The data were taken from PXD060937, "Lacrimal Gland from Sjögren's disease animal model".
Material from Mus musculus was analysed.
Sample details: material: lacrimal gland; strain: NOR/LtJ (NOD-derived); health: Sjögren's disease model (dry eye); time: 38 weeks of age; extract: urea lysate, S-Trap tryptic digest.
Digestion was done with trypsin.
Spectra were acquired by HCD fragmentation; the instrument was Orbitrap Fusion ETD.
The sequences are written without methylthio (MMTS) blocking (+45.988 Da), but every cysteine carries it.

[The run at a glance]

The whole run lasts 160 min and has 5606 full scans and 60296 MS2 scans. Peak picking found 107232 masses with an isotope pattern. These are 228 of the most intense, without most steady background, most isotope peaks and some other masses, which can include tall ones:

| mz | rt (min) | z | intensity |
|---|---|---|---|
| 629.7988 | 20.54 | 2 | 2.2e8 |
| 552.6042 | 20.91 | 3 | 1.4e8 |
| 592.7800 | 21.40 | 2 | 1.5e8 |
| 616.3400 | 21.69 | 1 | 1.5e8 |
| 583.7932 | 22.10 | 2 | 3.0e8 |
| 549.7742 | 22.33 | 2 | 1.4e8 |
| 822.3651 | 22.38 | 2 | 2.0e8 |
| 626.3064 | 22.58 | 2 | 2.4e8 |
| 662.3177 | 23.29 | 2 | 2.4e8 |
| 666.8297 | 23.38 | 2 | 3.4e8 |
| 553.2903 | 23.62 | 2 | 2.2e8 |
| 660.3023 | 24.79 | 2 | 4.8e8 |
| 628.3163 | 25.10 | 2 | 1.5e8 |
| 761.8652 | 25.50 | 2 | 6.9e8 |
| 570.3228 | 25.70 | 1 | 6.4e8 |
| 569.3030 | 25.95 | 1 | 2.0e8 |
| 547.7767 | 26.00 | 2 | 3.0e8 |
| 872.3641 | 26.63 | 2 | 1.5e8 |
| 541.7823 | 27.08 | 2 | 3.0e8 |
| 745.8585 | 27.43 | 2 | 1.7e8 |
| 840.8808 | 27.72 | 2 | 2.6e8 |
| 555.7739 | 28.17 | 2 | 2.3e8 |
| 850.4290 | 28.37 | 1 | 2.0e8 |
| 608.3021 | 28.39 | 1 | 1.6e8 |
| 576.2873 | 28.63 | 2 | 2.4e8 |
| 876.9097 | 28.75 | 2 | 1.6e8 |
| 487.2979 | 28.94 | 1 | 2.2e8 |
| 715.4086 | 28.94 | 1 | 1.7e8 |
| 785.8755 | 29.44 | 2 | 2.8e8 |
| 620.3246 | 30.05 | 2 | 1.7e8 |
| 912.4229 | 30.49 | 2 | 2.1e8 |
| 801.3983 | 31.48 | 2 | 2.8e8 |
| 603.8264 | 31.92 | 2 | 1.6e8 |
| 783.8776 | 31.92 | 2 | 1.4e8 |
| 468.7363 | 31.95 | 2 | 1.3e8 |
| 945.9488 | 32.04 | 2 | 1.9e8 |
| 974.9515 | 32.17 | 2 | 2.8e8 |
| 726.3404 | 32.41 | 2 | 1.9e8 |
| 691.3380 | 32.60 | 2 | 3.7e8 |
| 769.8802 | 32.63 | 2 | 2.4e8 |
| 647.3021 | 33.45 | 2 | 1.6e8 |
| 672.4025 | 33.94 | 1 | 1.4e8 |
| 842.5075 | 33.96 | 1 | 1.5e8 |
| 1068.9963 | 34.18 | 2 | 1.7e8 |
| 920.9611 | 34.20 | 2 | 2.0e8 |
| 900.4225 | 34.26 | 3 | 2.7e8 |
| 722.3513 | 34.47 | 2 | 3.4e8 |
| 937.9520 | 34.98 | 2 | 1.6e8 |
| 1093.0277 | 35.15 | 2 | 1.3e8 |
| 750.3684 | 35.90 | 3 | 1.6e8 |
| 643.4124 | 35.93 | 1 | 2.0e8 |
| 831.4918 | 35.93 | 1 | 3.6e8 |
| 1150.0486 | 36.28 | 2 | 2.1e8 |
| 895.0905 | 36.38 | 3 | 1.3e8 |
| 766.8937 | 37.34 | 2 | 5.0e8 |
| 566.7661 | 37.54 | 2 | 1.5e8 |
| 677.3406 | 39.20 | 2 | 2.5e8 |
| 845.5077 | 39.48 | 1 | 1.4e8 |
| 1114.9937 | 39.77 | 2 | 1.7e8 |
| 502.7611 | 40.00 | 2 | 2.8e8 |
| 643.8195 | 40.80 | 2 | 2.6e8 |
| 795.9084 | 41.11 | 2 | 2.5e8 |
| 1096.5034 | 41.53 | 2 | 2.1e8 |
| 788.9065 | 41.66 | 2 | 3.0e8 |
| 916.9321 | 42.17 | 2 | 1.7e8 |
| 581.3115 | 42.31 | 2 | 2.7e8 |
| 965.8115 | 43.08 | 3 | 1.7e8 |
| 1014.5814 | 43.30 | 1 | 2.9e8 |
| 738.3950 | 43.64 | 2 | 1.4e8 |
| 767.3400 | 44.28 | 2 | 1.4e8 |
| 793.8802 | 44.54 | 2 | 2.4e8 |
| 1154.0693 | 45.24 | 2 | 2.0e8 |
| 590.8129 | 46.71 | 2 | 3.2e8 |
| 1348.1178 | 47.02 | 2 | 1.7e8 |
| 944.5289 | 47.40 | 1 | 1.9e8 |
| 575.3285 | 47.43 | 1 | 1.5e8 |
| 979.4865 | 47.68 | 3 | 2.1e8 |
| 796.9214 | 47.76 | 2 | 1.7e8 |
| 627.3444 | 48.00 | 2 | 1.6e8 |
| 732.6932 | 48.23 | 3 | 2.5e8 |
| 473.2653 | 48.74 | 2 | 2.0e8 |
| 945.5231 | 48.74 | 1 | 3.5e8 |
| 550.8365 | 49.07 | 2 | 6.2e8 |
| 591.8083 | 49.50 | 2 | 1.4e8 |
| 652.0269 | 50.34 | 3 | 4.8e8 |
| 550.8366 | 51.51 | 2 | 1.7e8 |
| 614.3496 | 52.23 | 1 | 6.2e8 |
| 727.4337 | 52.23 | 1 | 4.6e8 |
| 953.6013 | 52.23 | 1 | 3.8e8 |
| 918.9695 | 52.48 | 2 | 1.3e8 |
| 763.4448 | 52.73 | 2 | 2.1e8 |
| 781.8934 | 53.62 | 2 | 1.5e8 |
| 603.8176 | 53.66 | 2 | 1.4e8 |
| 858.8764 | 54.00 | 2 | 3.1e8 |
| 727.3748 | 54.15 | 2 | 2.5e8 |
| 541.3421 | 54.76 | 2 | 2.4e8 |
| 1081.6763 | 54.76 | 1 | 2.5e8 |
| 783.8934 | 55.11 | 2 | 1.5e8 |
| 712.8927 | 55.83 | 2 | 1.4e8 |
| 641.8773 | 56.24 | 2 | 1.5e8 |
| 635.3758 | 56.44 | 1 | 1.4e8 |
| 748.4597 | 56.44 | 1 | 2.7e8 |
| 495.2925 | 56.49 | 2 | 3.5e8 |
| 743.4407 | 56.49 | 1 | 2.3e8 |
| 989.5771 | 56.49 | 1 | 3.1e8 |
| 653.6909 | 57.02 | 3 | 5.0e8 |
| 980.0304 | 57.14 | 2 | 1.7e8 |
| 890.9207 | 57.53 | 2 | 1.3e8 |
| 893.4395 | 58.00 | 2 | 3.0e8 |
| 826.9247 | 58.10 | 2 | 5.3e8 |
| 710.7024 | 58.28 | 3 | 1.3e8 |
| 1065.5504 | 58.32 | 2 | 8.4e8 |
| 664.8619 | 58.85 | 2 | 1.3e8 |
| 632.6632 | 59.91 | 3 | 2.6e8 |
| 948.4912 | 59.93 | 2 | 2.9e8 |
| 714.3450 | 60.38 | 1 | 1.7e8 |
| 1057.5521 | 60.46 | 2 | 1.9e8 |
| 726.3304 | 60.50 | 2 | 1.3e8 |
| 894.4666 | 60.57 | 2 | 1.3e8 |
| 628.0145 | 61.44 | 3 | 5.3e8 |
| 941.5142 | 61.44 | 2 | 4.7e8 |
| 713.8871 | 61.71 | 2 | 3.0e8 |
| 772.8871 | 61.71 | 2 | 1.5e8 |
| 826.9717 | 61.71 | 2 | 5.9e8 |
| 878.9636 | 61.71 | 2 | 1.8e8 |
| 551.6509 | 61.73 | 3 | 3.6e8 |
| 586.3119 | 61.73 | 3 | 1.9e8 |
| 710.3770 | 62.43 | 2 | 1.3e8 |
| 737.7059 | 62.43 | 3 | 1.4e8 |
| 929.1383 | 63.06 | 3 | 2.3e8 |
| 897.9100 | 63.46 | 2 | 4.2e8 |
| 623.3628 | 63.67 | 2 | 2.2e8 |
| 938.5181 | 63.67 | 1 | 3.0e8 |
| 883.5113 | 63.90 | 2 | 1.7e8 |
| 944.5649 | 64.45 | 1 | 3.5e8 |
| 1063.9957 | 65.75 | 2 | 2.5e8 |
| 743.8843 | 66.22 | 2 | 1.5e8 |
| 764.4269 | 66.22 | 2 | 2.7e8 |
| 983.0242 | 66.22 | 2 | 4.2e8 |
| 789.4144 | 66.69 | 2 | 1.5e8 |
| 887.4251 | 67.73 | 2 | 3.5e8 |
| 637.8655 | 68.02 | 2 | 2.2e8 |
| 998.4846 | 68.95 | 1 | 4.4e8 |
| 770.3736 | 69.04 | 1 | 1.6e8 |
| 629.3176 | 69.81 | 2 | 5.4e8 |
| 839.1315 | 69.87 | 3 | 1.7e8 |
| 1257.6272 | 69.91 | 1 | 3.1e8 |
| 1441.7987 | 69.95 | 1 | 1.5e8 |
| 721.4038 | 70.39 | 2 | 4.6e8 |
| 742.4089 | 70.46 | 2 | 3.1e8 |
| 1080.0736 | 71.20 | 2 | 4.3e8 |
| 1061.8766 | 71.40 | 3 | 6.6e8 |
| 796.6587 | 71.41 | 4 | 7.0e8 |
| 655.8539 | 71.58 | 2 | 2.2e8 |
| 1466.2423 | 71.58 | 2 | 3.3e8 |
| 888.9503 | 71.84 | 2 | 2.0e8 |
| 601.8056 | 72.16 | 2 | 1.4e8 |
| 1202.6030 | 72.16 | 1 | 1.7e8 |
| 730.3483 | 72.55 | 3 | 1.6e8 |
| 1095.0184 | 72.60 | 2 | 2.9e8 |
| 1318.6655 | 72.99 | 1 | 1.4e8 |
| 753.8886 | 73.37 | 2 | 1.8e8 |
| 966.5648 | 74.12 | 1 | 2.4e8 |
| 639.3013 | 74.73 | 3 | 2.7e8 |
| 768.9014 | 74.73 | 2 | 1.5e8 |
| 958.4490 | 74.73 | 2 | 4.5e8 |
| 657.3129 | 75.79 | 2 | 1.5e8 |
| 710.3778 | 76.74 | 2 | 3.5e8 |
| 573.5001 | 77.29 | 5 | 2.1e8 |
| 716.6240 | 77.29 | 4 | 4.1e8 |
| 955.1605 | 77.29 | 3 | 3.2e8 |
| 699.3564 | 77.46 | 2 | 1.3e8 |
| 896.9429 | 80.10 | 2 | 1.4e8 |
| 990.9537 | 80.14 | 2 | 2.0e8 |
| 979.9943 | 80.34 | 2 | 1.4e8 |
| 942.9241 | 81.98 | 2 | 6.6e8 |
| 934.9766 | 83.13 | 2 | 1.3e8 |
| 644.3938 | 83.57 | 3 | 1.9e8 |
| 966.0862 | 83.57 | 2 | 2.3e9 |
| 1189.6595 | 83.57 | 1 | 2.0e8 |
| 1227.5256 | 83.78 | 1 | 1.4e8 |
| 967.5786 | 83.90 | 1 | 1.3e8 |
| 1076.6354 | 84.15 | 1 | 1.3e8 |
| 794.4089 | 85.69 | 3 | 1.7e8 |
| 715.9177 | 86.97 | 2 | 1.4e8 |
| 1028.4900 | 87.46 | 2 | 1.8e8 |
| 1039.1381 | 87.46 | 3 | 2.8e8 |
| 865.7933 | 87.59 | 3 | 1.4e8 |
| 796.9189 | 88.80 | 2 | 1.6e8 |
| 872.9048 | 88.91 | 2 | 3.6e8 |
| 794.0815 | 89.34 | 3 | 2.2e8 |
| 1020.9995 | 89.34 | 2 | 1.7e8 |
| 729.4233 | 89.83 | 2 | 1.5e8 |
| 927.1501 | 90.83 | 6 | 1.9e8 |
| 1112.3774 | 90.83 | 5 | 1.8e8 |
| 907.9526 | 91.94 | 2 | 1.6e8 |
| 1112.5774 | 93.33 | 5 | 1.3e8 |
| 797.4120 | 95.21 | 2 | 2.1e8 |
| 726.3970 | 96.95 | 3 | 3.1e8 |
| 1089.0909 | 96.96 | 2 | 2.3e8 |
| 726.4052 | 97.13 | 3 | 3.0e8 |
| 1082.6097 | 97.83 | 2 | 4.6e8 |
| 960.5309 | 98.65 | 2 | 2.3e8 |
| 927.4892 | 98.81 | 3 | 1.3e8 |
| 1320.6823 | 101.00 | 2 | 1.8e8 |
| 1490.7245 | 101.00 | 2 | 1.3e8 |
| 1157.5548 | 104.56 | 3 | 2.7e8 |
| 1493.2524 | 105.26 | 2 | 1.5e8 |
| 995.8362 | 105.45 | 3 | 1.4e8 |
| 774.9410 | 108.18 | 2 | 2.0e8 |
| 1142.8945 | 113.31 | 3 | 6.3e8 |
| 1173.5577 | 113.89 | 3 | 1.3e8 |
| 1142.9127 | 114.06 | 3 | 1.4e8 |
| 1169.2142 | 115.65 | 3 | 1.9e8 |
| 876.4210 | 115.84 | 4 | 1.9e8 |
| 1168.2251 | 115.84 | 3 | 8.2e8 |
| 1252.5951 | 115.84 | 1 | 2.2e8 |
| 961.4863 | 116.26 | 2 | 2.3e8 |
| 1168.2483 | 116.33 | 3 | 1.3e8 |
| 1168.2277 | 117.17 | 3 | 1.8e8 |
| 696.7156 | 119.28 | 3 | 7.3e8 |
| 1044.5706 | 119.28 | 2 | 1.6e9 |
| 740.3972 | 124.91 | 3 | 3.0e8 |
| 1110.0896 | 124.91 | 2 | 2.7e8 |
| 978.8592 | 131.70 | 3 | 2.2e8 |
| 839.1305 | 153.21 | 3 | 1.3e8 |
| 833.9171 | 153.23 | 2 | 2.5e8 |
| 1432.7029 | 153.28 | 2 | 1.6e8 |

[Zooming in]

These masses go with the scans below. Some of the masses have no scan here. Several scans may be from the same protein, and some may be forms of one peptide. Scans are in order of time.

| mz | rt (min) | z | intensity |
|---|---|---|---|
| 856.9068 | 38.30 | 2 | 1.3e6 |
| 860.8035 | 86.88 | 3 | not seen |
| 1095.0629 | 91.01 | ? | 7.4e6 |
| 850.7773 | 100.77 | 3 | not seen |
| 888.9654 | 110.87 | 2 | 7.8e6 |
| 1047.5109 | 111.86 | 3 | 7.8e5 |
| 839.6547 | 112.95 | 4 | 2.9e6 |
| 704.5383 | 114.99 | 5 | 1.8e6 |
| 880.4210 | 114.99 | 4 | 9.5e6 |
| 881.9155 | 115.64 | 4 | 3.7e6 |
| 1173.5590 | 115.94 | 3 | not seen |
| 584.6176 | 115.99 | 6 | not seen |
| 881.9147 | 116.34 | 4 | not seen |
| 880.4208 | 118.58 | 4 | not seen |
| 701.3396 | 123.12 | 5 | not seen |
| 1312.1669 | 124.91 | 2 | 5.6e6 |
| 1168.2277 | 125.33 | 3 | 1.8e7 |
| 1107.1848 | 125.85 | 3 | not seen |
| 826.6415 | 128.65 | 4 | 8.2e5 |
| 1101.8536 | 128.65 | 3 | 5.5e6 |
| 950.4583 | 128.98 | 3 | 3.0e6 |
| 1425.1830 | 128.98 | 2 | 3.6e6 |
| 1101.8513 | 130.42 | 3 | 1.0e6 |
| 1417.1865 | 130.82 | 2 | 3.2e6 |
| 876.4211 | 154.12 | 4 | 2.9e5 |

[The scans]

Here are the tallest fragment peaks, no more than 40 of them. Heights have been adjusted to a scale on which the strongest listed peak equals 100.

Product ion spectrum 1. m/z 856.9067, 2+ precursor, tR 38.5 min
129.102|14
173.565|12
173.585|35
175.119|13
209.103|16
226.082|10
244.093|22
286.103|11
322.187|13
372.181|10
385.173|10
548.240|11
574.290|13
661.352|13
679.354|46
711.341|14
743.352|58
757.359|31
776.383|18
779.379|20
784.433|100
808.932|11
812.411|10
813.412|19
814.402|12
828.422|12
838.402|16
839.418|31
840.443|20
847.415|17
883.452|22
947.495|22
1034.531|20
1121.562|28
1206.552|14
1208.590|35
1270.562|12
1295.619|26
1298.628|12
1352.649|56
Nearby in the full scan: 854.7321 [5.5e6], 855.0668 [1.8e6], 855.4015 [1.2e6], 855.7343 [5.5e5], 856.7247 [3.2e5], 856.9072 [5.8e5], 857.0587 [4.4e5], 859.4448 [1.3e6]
Suggested sequence: SSSVGSSSSYPISSAGPR
Assignment confidence: 99%
Assignments: 175.119 y1, 574.290 y6, 784.433 y8, 947.495 y9, 1034.531 y10, 1121.562 y11, 1208.590 y12, 1295.619 y13, 1352.649 y14, 244.093 b3-H2O

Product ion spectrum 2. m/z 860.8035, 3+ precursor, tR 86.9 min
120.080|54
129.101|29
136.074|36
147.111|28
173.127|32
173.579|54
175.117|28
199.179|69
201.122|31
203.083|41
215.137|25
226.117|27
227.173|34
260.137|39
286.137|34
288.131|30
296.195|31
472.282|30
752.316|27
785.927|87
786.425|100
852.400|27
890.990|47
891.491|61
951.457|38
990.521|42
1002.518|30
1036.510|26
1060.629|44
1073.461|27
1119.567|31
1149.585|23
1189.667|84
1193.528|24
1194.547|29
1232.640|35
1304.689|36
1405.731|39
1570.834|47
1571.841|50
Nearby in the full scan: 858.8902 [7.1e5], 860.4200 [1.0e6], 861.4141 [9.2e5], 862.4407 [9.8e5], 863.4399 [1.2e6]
Suggested sequence: IISIEEDPLPQLLEGGFEKPLSR
Assignment confidence: 90%
Assignments: 175.117 y1, 472.282 y4, 990.521 y9, 1119.567 y10, 1232.640 y11, 1570.834 y14, 785.927 y14++, 890.990 y16++, 227.173 b2, 296.195 b3-H2O, 199.179 a2, 120.080 imm F, 786.425 y14++ iso1, 891.491 y16++ iso1, 1571.841 y14 iso1

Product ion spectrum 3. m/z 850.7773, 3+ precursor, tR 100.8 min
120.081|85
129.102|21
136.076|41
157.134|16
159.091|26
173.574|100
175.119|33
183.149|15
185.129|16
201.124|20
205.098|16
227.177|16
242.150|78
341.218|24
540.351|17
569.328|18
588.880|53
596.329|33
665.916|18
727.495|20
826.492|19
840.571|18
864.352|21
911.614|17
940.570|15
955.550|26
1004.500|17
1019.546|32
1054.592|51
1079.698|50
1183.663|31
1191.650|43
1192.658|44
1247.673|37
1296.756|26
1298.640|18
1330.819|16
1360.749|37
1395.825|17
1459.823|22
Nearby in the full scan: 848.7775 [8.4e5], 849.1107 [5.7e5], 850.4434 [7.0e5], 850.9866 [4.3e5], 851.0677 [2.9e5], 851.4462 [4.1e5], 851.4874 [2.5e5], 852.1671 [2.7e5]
Suggested sequence: LAGTGLCSDPEEPGPPAAIIVNLLR at M+1
Assignment confidence: 90%
Assignments: 175.119 y1, 727.495 y6, 840.571 y7, 911.614 y8, 1079.698 y10, 540.351 y10++, 588.880 y11++, 1330.819 y13, 665.916 y13++, 185.129 b2, 242.150 b3, 864.352 b9, 157.134 a2, 341.218 int. NLL

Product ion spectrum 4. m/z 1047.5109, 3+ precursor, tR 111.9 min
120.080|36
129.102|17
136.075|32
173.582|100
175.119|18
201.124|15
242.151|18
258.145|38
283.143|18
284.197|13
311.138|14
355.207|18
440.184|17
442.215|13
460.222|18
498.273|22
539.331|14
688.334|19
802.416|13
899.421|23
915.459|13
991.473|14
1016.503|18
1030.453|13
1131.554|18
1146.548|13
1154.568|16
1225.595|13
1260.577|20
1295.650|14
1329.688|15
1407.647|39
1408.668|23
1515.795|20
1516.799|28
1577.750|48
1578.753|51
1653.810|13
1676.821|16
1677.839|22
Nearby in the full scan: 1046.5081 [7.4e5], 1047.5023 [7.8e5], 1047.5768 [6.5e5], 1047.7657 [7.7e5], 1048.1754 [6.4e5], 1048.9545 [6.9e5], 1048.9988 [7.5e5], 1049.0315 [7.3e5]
Suggested sequence: SAVMALQEASEAYLVGLFEDTNLCAIHAK
Assignment confidence: 90%
Assignments: 355.207 y3, 539.331 y5, 688.334 y6, 915.459 y8, 1016.503 y9, 1260.577 y11, 1407.647 y12, 1577.750 y14, 1676.821 y15, 258.145 b3, 460.222 b5, 129.102 y1-H2O, 201.124 y2-NH3, 442.215 b5-H2O, 120.080 imm F, 136.075 imm Y, 1578.753 y14 iso1

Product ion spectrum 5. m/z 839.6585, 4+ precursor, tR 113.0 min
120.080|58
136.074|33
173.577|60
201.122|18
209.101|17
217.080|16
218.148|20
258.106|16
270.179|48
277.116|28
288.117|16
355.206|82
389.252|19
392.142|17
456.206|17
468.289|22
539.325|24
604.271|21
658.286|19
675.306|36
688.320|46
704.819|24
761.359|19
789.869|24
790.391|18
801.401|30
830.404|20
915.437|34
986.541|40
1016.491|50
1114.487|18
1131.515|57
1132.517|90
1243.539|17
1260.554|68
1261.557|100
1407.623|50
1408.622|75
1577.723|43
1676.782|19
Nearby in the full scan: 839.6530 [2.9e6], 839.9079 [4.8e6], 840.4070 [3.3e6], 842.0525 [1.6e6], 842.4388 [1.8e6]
Compared with scan 4, this peptide measures about 215.09 Da heavier. The peaks in common include that scan's y3, y5, y6, y9, y11, y12 and y14. Shifted by that mass: that scan's b5 to 675.306 (b7 here).
Suggested sequence: QSSAVMALQEASEAYLVGLFEDTNLCAIHAK
Assignment confidence: 99%
Assignments: 218.148 y2, 355.206 y3, 468.289 y4, 539.325 y5, 688.320 y6, 801.401 y7, 915.437 y8, 1016.491 y9, 1131.515 y10, 1260.554 y11, 1407.623 y12, 1577.723 y14, 1676.782 y15, 604.271 b6, 675.306 b7, 201.122 y2-NH3, 1114.487 y10-NH3, 1243.539 y11-NH3, 456.206 b5-NH3, 658.286 b7-NH3, 209.101 int. HA, 217.080 int. SE, 258.106 int. QE, 270.179 int. LVG, 277.116 int. FE, 288.117 int. EAS, 392.142 int. FED, 120.080 imm F, 136.074 imm Y, 1261.557 y11 iso1, 1408.622 y12 iso1

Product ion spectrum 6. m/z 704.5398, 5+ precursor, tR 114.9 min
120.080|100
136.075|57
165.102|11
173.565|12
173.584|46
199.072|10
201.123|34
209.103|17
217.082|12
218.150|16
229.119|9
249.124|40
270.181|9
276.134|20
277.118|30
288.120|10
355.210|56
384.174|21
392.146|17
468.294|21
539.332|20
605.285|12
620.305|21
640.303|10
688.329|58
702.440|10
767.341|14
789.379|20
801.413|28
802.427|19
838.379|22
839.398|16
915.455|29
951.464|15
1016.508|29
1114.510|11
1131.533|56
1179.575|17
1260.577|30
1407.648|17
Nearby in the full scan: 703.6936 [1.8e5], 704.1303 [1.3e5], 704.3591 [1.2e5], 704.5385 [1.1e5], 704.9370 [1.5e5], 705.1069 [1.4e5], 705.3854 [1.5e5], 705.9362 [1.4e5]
Relative to scan 5, the neutral mass is about 163.06 Da heavier. Shared peaks include scan 5's y5, y6, y7, y8, y9, y10, y11 and y12. Moved by the same mass: scan 5's b6 to 767.341 (b7 here), b7 to 838.379 (b8 here).
Suggested sequence: FQSSAVM[Oxidation]ALQEASEAYLVGLFEDTNLCAIHAK
Assignment confidence: 99%
Assignments: 218.150 y2, 355.210 y3, 468.294 y4, 539.332 y5, 688.329 y6, 801.413 y7, 915.455 y8, 1016.508 y9, 1131.533 y10, 1260.577 y11, 1407.648 y12, 789.379 y14++, 276.134 b2, 620.305 b6, 767.341 b7, 838.379 b8, 951.464 b9, 201.123 y2-NH3, 1114.510 y10-NH3, 199.072 int. SE-H2O, 209.103 int. HA, 217.082 int. SE, 249.124 int. FE-CO, 270.181 int. LVG, 277.118 int. FE, 288.120 int. EAS, 392.146 int. FED, 120.080 imm F, 136.075 imm Y

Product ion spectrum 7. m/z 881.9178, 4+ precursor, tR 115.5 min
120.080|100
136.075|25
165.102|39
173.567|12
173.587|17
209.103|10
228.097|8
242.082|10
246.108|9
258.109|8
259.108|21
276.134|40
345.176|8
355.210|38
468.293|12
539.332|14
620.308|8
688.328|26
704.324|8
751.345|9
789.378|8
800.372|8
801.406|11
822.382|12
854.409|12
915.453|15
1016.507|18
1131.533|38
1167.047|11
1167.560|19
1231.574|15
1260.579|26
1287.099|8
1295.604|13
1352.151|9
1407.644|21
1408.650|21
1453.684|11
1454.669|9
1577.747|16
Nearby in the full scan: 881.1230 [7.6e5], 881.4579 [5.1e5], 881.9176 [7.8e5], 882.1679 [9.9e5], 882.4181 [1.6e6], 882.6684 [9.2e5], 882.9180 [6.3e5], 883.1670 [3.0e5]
Against scan 6, this peptide measures about 5.98 Da heavier. Recurring here: scan 6's y6, y7, y8, y9, y10, y11, y12 and y14++.
Suggested sequence: FQSSAVMALQEASEAYLVGLFEDTNLCAIHAK with a sodium ion in place of a proton (+21.982 Da); the site is not settled
Assignment confidence: 90%
Assignments: 355.210 y3, 468.293 y4, 539.332 y5, 688.328 y6, 801.406 y7, 915.453 y8, 1016.507 y9, 1131.533 y10, 1260.579 y11, 1407.644 y12, 704.324 y12++, 1577.747 y14, 789.378 y14++, 1167.047 y21++, 1231.574 y22++, 1295.604 y23++, 1352.151 y24++, 276.134 b2, 620.308 b6, 751.345 b7, 822.382 b8, 1287.099 y23-NH3++, 259.108 b2-NH3, 209.103 int. HA, 228.097 int. SSA-H2O, 246.108 int. SSA, 258.109 int. QE, 345.176 int. SSAV, 120.080 imm F, 136.075 imm Y, 1408.650 y12 iso1

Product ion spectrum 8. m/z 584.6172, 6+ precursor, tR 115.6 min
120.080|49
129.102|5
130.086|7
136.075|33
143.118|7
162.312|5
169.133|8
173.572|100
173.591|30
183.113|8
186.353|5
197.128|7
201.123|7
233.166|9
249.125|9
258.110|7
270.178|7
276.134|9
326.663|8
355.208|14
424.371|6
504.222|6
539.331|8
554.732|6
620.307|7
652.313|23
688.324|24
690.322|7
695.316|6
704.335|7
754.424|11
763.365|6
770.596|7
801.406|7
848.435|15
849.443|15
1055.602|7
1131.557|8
Against scan 6, this peptide measures about 16.00 Da lighter. Shared peaks include scan 6's b2, b6, y3, y5, y6 and y7.
Suggested sequence: FQSSAVMALQEASEAYLVGLFEDTNLCAIHAK
Assignment confidence: 60%
Assignments: 355.208 y3, 539.331 y5, 688.324 y6, 801.406 y7, 704.335 y12++, 276.134 b2, 620.307 b6, 129.102 y1-H2O, 130.086 y1-NH3, 201.123 y2-NH3, 695.316 y12-H2O++, 270.178 int. LVG, 120.080 imm F, 136.075 imm Y

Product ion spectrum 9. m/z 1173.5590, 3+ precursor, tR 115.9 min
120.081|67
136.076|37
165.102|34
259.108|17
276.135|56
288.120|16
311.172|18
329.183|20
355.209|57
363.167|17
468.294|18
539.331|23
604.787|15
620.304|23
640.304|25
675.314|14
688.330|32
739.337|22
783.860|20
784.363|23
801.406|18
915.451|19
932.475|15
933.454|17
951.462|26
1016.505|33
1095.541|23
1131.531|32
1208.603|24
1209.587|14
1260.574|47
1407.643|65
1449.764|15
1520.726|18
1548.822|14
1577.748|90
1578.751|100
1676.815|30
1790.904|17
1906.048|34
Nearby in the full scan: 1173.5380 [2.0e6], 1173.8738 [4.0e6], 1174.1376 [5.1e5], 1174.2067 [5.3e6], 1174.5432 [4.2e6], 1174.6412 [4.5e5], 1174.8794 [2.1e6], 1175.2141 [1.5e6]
The same neutral mass as scan 6, in a different charge state. The peaks in common include that scan's y5, y6, y7, y8, y9, y10, y11 and y12.
Suggested sequence: FQSSAVM[Oxidation]ALQEASEAYLVGLFEDTNLCAIHAK
Assignment confidence: 99%
Assignments: 355.209 y3, 468.294 y4, 539.331 y5, 688.330 y6, 801.406 y7, 915.451 y8, 1016.505 y9, 1131.531 y10, 1260.574 y11, 1407.643 y12, 1520.726 y13, 1577.748 y14, 1676.815 y15, 1578.751 y29++, 276.135 b2, 363.167 b3, 620.304 b6, 951.462 b9, 259.108 b2-NH3, 933.454 b9-H2O, 288.120 int. EAS, 311.172 int. TNL-H2O, 329.183 int. TNL, 120.081 imm F, 136.076 imm Y

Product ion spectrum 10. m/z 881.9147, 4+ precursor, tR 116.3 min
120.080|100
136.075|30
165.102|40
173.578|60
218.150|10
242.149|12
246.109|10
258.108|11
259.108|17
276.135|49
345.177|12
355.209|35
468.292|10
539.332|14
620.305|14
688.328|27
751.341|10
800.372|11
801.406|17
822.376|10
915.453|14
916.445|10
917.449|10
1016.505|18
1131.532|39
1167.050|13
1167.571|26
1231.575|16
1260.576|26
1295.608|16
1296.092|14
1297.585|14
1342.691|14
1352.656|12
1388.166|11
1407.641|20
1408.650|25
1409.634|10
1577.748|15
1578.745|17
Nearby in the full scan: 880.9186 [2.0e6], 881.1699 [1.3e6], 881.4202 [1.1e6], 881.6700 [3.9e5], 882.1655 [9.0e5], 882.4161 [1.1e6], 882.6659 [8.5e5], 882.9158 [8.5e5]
The same precursor as scan 7. Shared peaks include that scan's y9, y10, y11, y12, y14, y21++, y22++ and y23++.
Suggested sequence: FQSSAVMALQEASEAYLVGLFEDTNLCAIHAK plus a sodium ion in place of a proton (+21.982 Da), site not determined
Assignment confidence: 90%
Assignments: 218.150 y2, 355.209 y3, 468.292 y4, 539.332 y5, 688.328 y6, 801.406 y7, 915.453 y8, 1016.505 y9, 1131.532 y10, 1260.576 y11, 1407.641 y12, 1577.748 y14, 1167.050 y21++, 1231.575 y22++, 1295.608 y23++, 276.135 b2, 620.305 b6, 751.341 b7, 822.376 b8, 259.108 b2-NH3, 917.449 b9-H2O, 242.149 int. LQ, 246.109 int. SSA, 258.108 int. QE, 345.177 int. SSAV, 120.080 imm F, 136.075 imm Y, 1408.650 y12 iso1, 1578.745 y14 iso1

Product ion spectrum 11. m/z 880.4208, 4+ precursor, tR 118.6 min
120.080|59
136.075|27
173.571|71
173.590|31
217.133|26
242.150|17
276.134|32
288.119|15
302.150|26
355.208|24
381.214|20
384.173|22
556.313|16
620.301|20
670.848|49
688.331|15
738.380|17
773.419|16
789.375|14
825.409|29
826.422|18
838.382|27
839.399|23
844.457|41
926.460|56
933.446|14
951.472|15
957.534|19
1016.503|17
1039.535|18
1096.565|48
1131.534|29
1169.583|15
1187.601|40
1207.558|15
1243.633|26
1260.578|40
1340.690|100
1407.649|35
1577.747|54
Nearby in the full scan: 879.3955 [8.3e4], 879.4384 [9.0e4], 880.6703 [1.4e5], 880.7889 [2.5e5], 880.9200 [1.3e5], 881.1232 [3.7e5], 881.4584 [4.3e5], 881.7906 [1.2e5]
The same neutral mass as scan 9, at another charge, but 3 min later. Shared peaks include that scan's b9, y3, y6, y9, y10, y11, y12 and y14.
Suggested sequence: FQSSAVM[Oxidation]ALQEASEAYLVGLFEDTNLCAIHAK
Assignment confidence: 90%
Assignments: 355.208 y3, 688.331 y6, 1016.503 y9, 1131.534 y10, 1260.578 y11, 1407.649 y12, 1577.747 y14, 789.375 y14++, 276.134 b2, 620.301 b6, 838.382 b8, 951.472 b9, 933.446 b9-H2O, 288.119 int. EAS, 120.080 imm F, 136.075 imm Y
Probably co-isolated: QFLLAAEAIDDIPFGITSNSGVFSK (3+), giving 381.214 y3, 738.380 y7, 773.419 b7, 825.409 y8, 844.457 b8, 926.460 y9, 1096.565 y11, 1187.601 b11, 1243.633 y12, 1340.690 y13

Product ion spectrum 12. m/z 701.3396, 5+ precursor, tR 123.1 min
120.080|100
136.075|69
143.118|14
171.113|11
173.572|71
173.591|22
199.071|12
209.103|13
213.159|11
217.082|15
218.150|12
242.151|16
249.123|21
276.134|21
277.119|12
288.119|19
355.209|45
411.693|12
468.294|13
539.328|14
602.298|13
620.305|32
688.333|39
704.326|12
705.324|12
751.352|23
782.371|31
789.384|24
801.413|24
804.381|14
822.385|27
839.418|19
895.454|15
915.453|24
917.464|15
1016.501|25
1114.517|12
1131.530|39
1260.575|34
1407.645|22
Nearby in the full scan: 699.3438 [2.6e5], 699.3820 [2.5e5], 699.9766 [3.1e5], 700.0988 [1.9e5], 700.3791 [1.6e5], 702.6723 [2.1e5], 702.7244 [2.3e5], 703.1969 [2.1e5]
Against scan 11, this peptide measures about 15.99 Da lighter. The peaks in common include scan 11's b6, y3, y6, y9, y10, y11, y12 and y14++. Shifted by that mass: that scan's b8 to 822.385.
Suggested sequence: FQSSAVMALQEASEAYLVGLFEDTNLCAIHAK
Assignment confidence: 99%
Assignments: 218.150 y2, 355.209 y3, 468.294 y4, 539.328 y5, 688.333 y6, 801.413 y7, 915.453 y8, 1016.501 y9, 1131.530 y10, 1260.575 y11, 1407.645 y12, 704.326 y12++, 789.384 y14++, 895.454 y16++, 276.134 b2, 620.305 b6, 751.352 b7, 822.385 b8, 602.298 b6-H2O, 804.381 b8-H2O, 917.464 b9-H2O, 143.118 int. AV-CO, 171.113 int. AV, 199.071 int. SE-H2O, 209.103 int. HA, 213.159 int. LV, 217.082 int. SE, 242.151 int. LQ, 249.123 int. FE-CO, 277.119 int. FE, 288.119 int. EAS, 120.080 imm F, 136.075 imm Y

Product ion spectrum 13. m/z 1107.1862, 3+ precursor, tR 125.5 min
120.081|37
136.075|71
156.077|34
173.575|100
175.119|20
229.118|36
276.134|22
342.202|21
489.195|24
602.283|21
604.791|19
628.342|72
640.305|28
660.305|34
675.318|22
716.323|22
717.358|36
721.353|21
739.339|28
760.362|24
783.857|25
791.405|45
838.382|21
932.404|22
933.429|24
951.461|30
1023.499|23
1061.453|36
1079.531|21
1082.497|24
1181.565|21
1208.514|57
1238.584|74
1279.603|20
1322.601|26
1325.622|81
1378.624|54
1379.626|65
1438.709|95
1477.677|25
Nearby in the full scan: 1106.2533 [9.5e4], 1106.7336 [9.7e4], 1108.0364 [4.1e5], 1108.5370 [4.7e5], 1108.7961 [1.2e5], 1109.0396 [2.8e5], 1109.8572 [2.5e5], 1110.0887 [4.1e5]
Compared with scan 11, this peptide measures about 199.12 Da lighter. Recurring here: that scan's b2, b8 and b9. Shifted by that mass: that scan's y10 to 932.404 (y8 here), y11 to 1061.453 (y9 here), y12 to 1208.514 (y10 here), y14 to 1378.624 (y12 here).
Suggested sequence: FQSSAVM[Oxidation]ALQEASEAYLVGLFEDTNLCAIH
Assignment confidence: 90%
Assignments: 156.077 y1, 489.195 y4, 602.283 y5, 716.323 y6, 932.404 y8, 1061.453 y9, 1208.514 y10, 1378.624 y12, 1477.677 y13, 739.339 y13++, 276.134 b2, 838.382 b8, 951.461 b9, 1079.531 b10, 1279.603 b12, 120.081 imm F, 136.075 imm Y, 1379.626 y12 iso1

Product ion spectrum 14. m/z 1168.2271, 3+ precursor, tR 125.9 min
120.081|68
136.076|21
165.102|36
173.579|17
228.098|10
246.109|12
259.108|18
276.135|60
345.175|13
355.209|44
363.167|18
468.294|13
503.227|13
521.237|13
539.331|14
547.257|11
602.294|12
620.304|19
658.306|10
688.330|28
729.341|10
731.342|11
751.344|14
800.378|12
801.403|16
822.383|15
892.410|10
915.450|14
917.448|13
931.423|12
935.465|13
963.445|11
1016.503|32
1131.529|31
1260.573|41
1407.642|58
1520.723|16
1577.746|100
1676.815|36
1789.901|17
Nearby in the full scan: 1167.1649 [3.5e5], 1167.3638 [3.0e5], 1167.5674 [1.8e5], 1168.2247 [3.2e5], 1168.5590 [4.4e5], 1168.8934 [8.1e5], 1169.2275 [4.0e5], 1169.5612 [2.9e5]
The same neutral mass as scan 12, in a different charge state, but 3 min later. The peaks in common include that scan's y4, y5, y6, y8, y9, y10, y11 and y12.
Suggested sequence: FQSSAVMALQEASEAYLVGLFEDTNLCAIHAK
Assignment confidence: 99%
Assignments: 355.209 y3, 468.294 y4, 539.331 y5, 688.330 y6, 915.450 y8, 1016.503 y9, 1131.529 y10, 1260.573 y11, 1407.642 y12, 1520.723 y13, 1577.746 y14, 1676.815 y15, 1789.901 y16, 276.135 b2, 363.167 b3, 521.237 b5, 620.304 b6, 751.344 b7, 822.383 b8, 935.465 b9, 259.108 b2-NH3, 503.227 b5-H2O, 602.294 b6-H2O, 917.448 b9-H2O, 228.098 int. SSA-H2O, 246.109 int. SSA, 345.175 int. SSAV, 120.081 imm F, 136.076 imm Y

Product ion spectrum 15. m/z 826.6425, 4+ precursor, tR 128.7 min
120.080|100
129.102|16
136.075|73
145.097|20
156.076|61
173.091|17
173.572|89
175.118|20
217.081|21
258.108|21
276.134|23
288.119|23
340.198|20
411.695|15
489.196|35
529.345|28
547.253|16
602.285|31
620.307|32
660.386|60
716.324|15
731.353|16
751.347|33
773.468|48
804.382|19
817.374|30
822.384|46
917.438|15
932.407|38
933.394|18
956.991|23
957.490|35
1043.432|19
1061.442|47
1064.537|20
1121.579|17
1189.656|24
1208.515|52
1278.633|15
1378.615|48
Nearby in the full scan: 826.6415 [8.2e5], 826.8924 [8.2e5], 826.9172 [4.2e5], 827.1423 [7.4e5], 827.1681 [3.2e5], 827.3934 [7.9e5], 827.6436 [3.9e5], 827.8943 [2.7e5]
Compared with scan 13, this peptide measures about 16.00 Da lighter. The peaks in common include that scan's y1, y4, y5, y6, y8, y9, y10 and y12. Shifted by that mass: scan 13's b8 to 822.384.
Suggested sequence: FQSSAVMALQEASEAYLVGLFEDTNLCAIH
Assignment confidence: 90%
Assignments: 156.076 y1, 340.198 y3, 489.196 y4, 602.285 y5, 716.324 y6, 817.374 y7, 932.407 y8, 1061.442 y9, 1208.515 y10, 1378.615 y12, 276.134 b2, 620.307 b6, 751.347 b7, 822.384 b8, 1043.432 y9-H2O, 804.382 b8-H2O, 217.081 int. SE, 258.108 int. QE, 288.119 int. EAS, 120.080 imm F, 136.075 imm Y

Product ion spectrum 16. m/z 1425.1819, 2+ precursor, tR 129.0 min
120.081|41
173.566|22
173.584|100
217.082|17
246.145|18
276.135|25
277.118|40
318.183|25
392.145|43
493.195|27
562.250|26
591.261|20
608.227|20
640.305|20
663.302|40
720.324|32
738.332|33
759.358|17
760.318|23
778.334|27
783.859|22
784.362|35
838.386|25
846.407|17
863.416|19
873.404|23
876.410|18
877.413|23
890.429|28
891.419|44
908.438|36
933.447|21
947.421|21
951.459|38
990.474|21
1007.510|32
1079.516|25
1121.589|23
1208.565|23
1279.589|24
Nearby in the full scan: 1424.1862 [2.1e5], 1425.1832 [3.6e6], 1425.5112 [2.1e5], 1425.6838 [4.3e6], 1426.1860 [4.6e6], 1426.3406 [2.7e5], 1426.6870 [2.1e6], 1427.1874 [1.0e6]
Against scan 13, the neutral mass is about 470.19 Da lighter. Shared peaks include scan 13's b2, b8, b9, b10 and b12. Shifted by that mass: scan 13's y9 to 591.261 (y5 here), y10 to 738.332 (y6 here), y12 to 908.438 (y8 here), y13 to 1007.510 (y9 here).
Suggested sequence: FQSSAVM[Oxidation]ALQEASEAYLVGLFEDTNL
Assignment confidence: 90%
Assignments: 246.145 y2, 591.261 y5, 738.332 y6, 908.438 y8, 1007.510 y9, 276.135 b2, 838.386 b8, 951.459 b9, 1079.516 b10, 1208.565 b11, 1279.589 b12, 720.324 y6-H2O, 890.429 y8-H2O, 891.419 y8-NH3, 990.474 y9-NH3, 933.447 b9-H2O, 217.082 int. SE, 277.118 int. FE, 318.183 int. GLF, 392.145 int. FED, 493.195 int. FEDT, 120.081 imm F

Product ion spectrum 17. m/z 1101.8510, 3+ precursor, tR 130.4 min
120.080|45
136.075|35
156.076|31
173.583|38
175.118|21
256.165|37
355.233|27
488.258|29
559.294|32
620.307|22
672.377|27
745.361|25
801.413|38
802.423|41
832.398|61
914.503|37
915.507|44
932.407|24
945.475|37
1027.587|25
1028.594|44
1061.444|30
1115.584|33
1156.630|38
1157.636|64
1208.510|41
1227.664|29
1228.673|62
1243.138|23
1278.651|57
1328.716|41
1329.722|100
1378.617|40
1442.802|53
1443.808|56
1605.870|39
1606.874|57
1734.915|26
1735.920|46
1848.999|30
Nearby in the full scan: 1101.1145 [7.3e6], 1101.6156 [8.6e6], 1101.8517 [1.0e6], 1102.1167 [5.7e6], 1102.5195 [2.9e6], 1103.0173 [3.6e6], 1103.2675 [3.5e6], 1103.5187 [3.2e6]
The same neutral mass as scan 15, in a different charge state, but 2 min later. Recurring here: that scan's b6, y1, y8, y9, y10 and y12.
Suggested sequence: FQSSAVMALQEASEAYLVGLFEDTNLCAIH
Assignment confidence: 60%
Assignments: 156.076 y1, 932.407 y8, 1061.444 y9, 1208.510 y10, 1378.617 y12, 620.307 b6, 120.080 imm F, 136.075 imm Y

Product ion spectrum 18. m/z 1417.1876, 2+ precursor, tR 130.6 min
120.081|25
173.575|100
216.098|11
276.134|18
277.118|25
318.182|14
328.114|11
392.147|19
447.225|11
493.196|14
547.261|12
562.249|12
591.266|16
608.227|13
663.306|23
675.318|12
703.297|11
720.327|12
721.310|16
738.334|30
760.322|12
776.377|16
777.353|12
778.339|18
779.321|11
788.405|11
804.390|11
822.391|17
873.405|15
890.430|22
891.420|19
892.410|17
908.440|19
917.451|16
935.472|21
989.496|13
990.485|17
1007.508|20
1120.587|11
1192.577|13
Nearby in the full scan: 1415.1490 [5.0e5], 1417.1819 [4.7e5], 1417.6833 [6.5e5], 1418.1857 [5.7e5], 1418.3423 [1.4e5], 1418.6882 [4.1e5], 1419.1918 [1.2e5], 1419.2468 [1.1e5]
Relative to scan 16, the neutral mass is about 15.99 Da lighter. Shared peaks include that scan's b2, y5, y6, y8 and y9. Shifted by that mass: that scan's b8 to 822.391, b9 to 935.472, b11 to 1192.577.
Suggested sequence: FQSSAVMALQEASEAYLVGLFEDTNL
Assignment confidence: 90%
Assignments: 591.266 y5, 738.334 y6, 908.440 y8, 1007.508 y9, 1120.587 y10, 276.134 b2, 822.391 b8, 935.472 b9, 1192.577 b11, 720.327 y6-H2O, 721.310 y6-NH3, 890.430 y8-H2O, 891.420 y8-NH3, 989.496 y9-H2O, 990.485 y9-NH3, 917.451 b9-H2O, 216.098 int. QS, 277.118 int. FE, 318.182 int. GLF, 392.147 int. FED, 447.225 int. GLFE, 493.196 int. FEDT, 120.081 imm F

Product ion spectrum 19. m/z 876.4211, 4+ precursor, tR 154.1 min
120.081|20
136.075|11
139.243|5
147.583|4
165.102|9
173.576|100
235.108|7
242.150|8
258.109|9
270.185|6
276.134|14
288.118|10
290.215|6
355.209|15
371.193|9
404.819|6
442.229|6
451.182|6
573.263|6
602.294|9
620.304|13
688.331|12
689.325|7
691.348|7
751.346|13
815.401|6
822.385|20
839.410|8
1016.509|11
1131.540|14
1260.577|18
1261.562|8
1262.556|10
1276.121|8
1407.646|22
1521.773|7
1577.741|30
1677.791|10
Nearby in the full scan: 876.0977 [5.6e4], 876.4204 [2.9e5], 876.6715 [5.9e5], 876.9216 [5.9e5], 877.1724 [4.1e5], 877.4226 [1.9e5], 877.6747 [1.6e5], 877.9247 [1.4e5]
The same neutral mass as scan 14, in a different charge state, but 28 min later. Recurring here: scan 14's b8, y3, y6, y9, y10, y11, y12 and y14.
Suggested sequence: FQSSAVMALQEASEAYLVGLFEDTNLCAIHAK
Assignment confidence: 90%
Assignments: 355.209 y3, 688.331 y6, 1016.509 y9, 1131.540 y10, 1260.577 y11, 1407.646 y12, 1577.741 y14, 276.134 b2, 620.304 b6, 751.346 b7, 822.385 b8, 1276.121 y23-NH3++, 602.294 b6-H2O, 235.108 int. AY, 242.150 int. LQ, 258.109 int. QE, 288.118 int. EAS, 371.193 int. LQE, 442.229 int. ALQE, 451.182 int. SEAY, 120.081 imm F, 136.075 imm Y

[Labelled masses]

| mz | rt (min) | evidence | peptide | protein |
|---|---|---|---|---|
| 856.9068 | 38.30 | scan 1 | SSSVGSSSSYPISSAGPR | Plec |
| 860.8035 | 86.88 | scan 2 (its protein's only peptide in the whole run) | IISIEEDPLPQLLEGGFEKPLSR | Cracr2a (rests on one peptide) |
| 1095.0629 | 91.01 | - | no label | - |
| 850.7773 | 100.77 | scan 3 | LAGTGLCSDPEEPGPPAAIIVNLLR at M+1 | Nlrx1 |
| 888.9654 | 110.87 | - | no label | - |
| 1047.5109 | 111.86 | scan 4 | SAVMALQEASEAYLVGLFEDTNLCAIHAK | H3c2 |
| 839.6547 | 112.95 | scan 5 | QSSAVMALQEASEAYLVGLFEDTNLCAIHAK | H3c2 |
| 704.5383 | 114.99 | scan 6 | FQSSAVM[Oxidation]ALQEASEAYLVGLFEDTNLCAIHAK | H3c2 |
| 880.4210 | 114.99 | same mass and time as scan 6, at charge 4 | FQSSAVM[Oxidation]ALQEASEAYLVGLFEDTNLCAIHAK | H3c2 |
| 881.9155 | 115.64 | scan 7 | FQSSAVMALQEASEAYLVGLFEDTNLCAIHAK with a sodium ion in place of a proton (+21.982 Da); the site is not settled | H3c2 |
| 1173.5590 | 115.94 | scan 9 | FQSSAVM[Oxidation]ALQEASEAYLVGLFEDTNLCAIHAK | H3c2 |
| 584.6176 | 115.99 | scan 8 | FQSSAVMALQEASEAYLVGLFEDTNLCAIHAK (uncertain) | H3c2, if the peptide is right |
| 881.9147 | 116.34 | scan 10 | FQSSAVMALQEASEAYLVGLFEDTNLCAIHAK + a sodium ion in place of a proton (+21.982 Da) (site open) | H3c2 |
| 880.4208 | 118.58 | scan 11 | FQSSAVM[Oxidation]ALQEASEAYLVGLFEDTNLCAIHAK | H3c2 |
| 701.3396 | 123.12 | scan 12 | FQSSAVMALQEASEAYLVGLFEDTNLCAIHAK | H3c2 |
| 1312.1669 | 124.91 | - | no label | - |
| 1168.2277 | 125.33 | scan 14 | FQSSAVMALQEASEAYLVGLFEDTNLCAIHAK | H3c2 |
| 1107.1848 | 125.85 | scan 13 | FQSSAVM[Oxidation]ALQEASEAYLVGLFEDTNLCAIH | H3c2 |
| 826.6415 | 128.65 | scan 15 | FQSSAVMALQEASEAYLVGLFEDTNLCAIH | H3c2 |
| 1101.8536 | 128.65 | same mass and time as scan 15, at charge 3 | FQSSAVMALQEASEAYLVGLFEDTNLCAIH | H3c2 |
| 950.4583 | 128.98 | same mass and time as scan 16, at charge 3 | FQSSAVM[Oxidation]ALQEASEAYLVGLFEDTNL | H3c2 |
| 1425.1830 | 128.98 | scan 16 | FQSSAVM[Oxidation]ALQEASEAYLVGLFEDTNL | H3c2 |
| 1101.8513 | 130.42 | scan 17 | FQSSAVMALQEASEAYLVGLFEDTNLCAIH (uncertain) | H3c2, if the peptide is right |
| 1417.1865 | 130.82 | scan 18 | FQSSAVMALQEASEAYLVGLFEDTNL | H3c2 |
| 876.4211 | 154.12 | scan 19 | FQSSAVMALQEASEAYLVGLFEDTNLCAIHAK | H3c2 |

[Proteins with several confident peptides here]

- Scans 4, 5, 6, 7, 9, 10, 11, 12, 13, 14, 15, 16, 18 and 19: 5 peptides of Histone H3.2 (H3c2, P84228). These scans cover residues 85-116 of its 136 residues. Scans 8 and 17 may belong here too.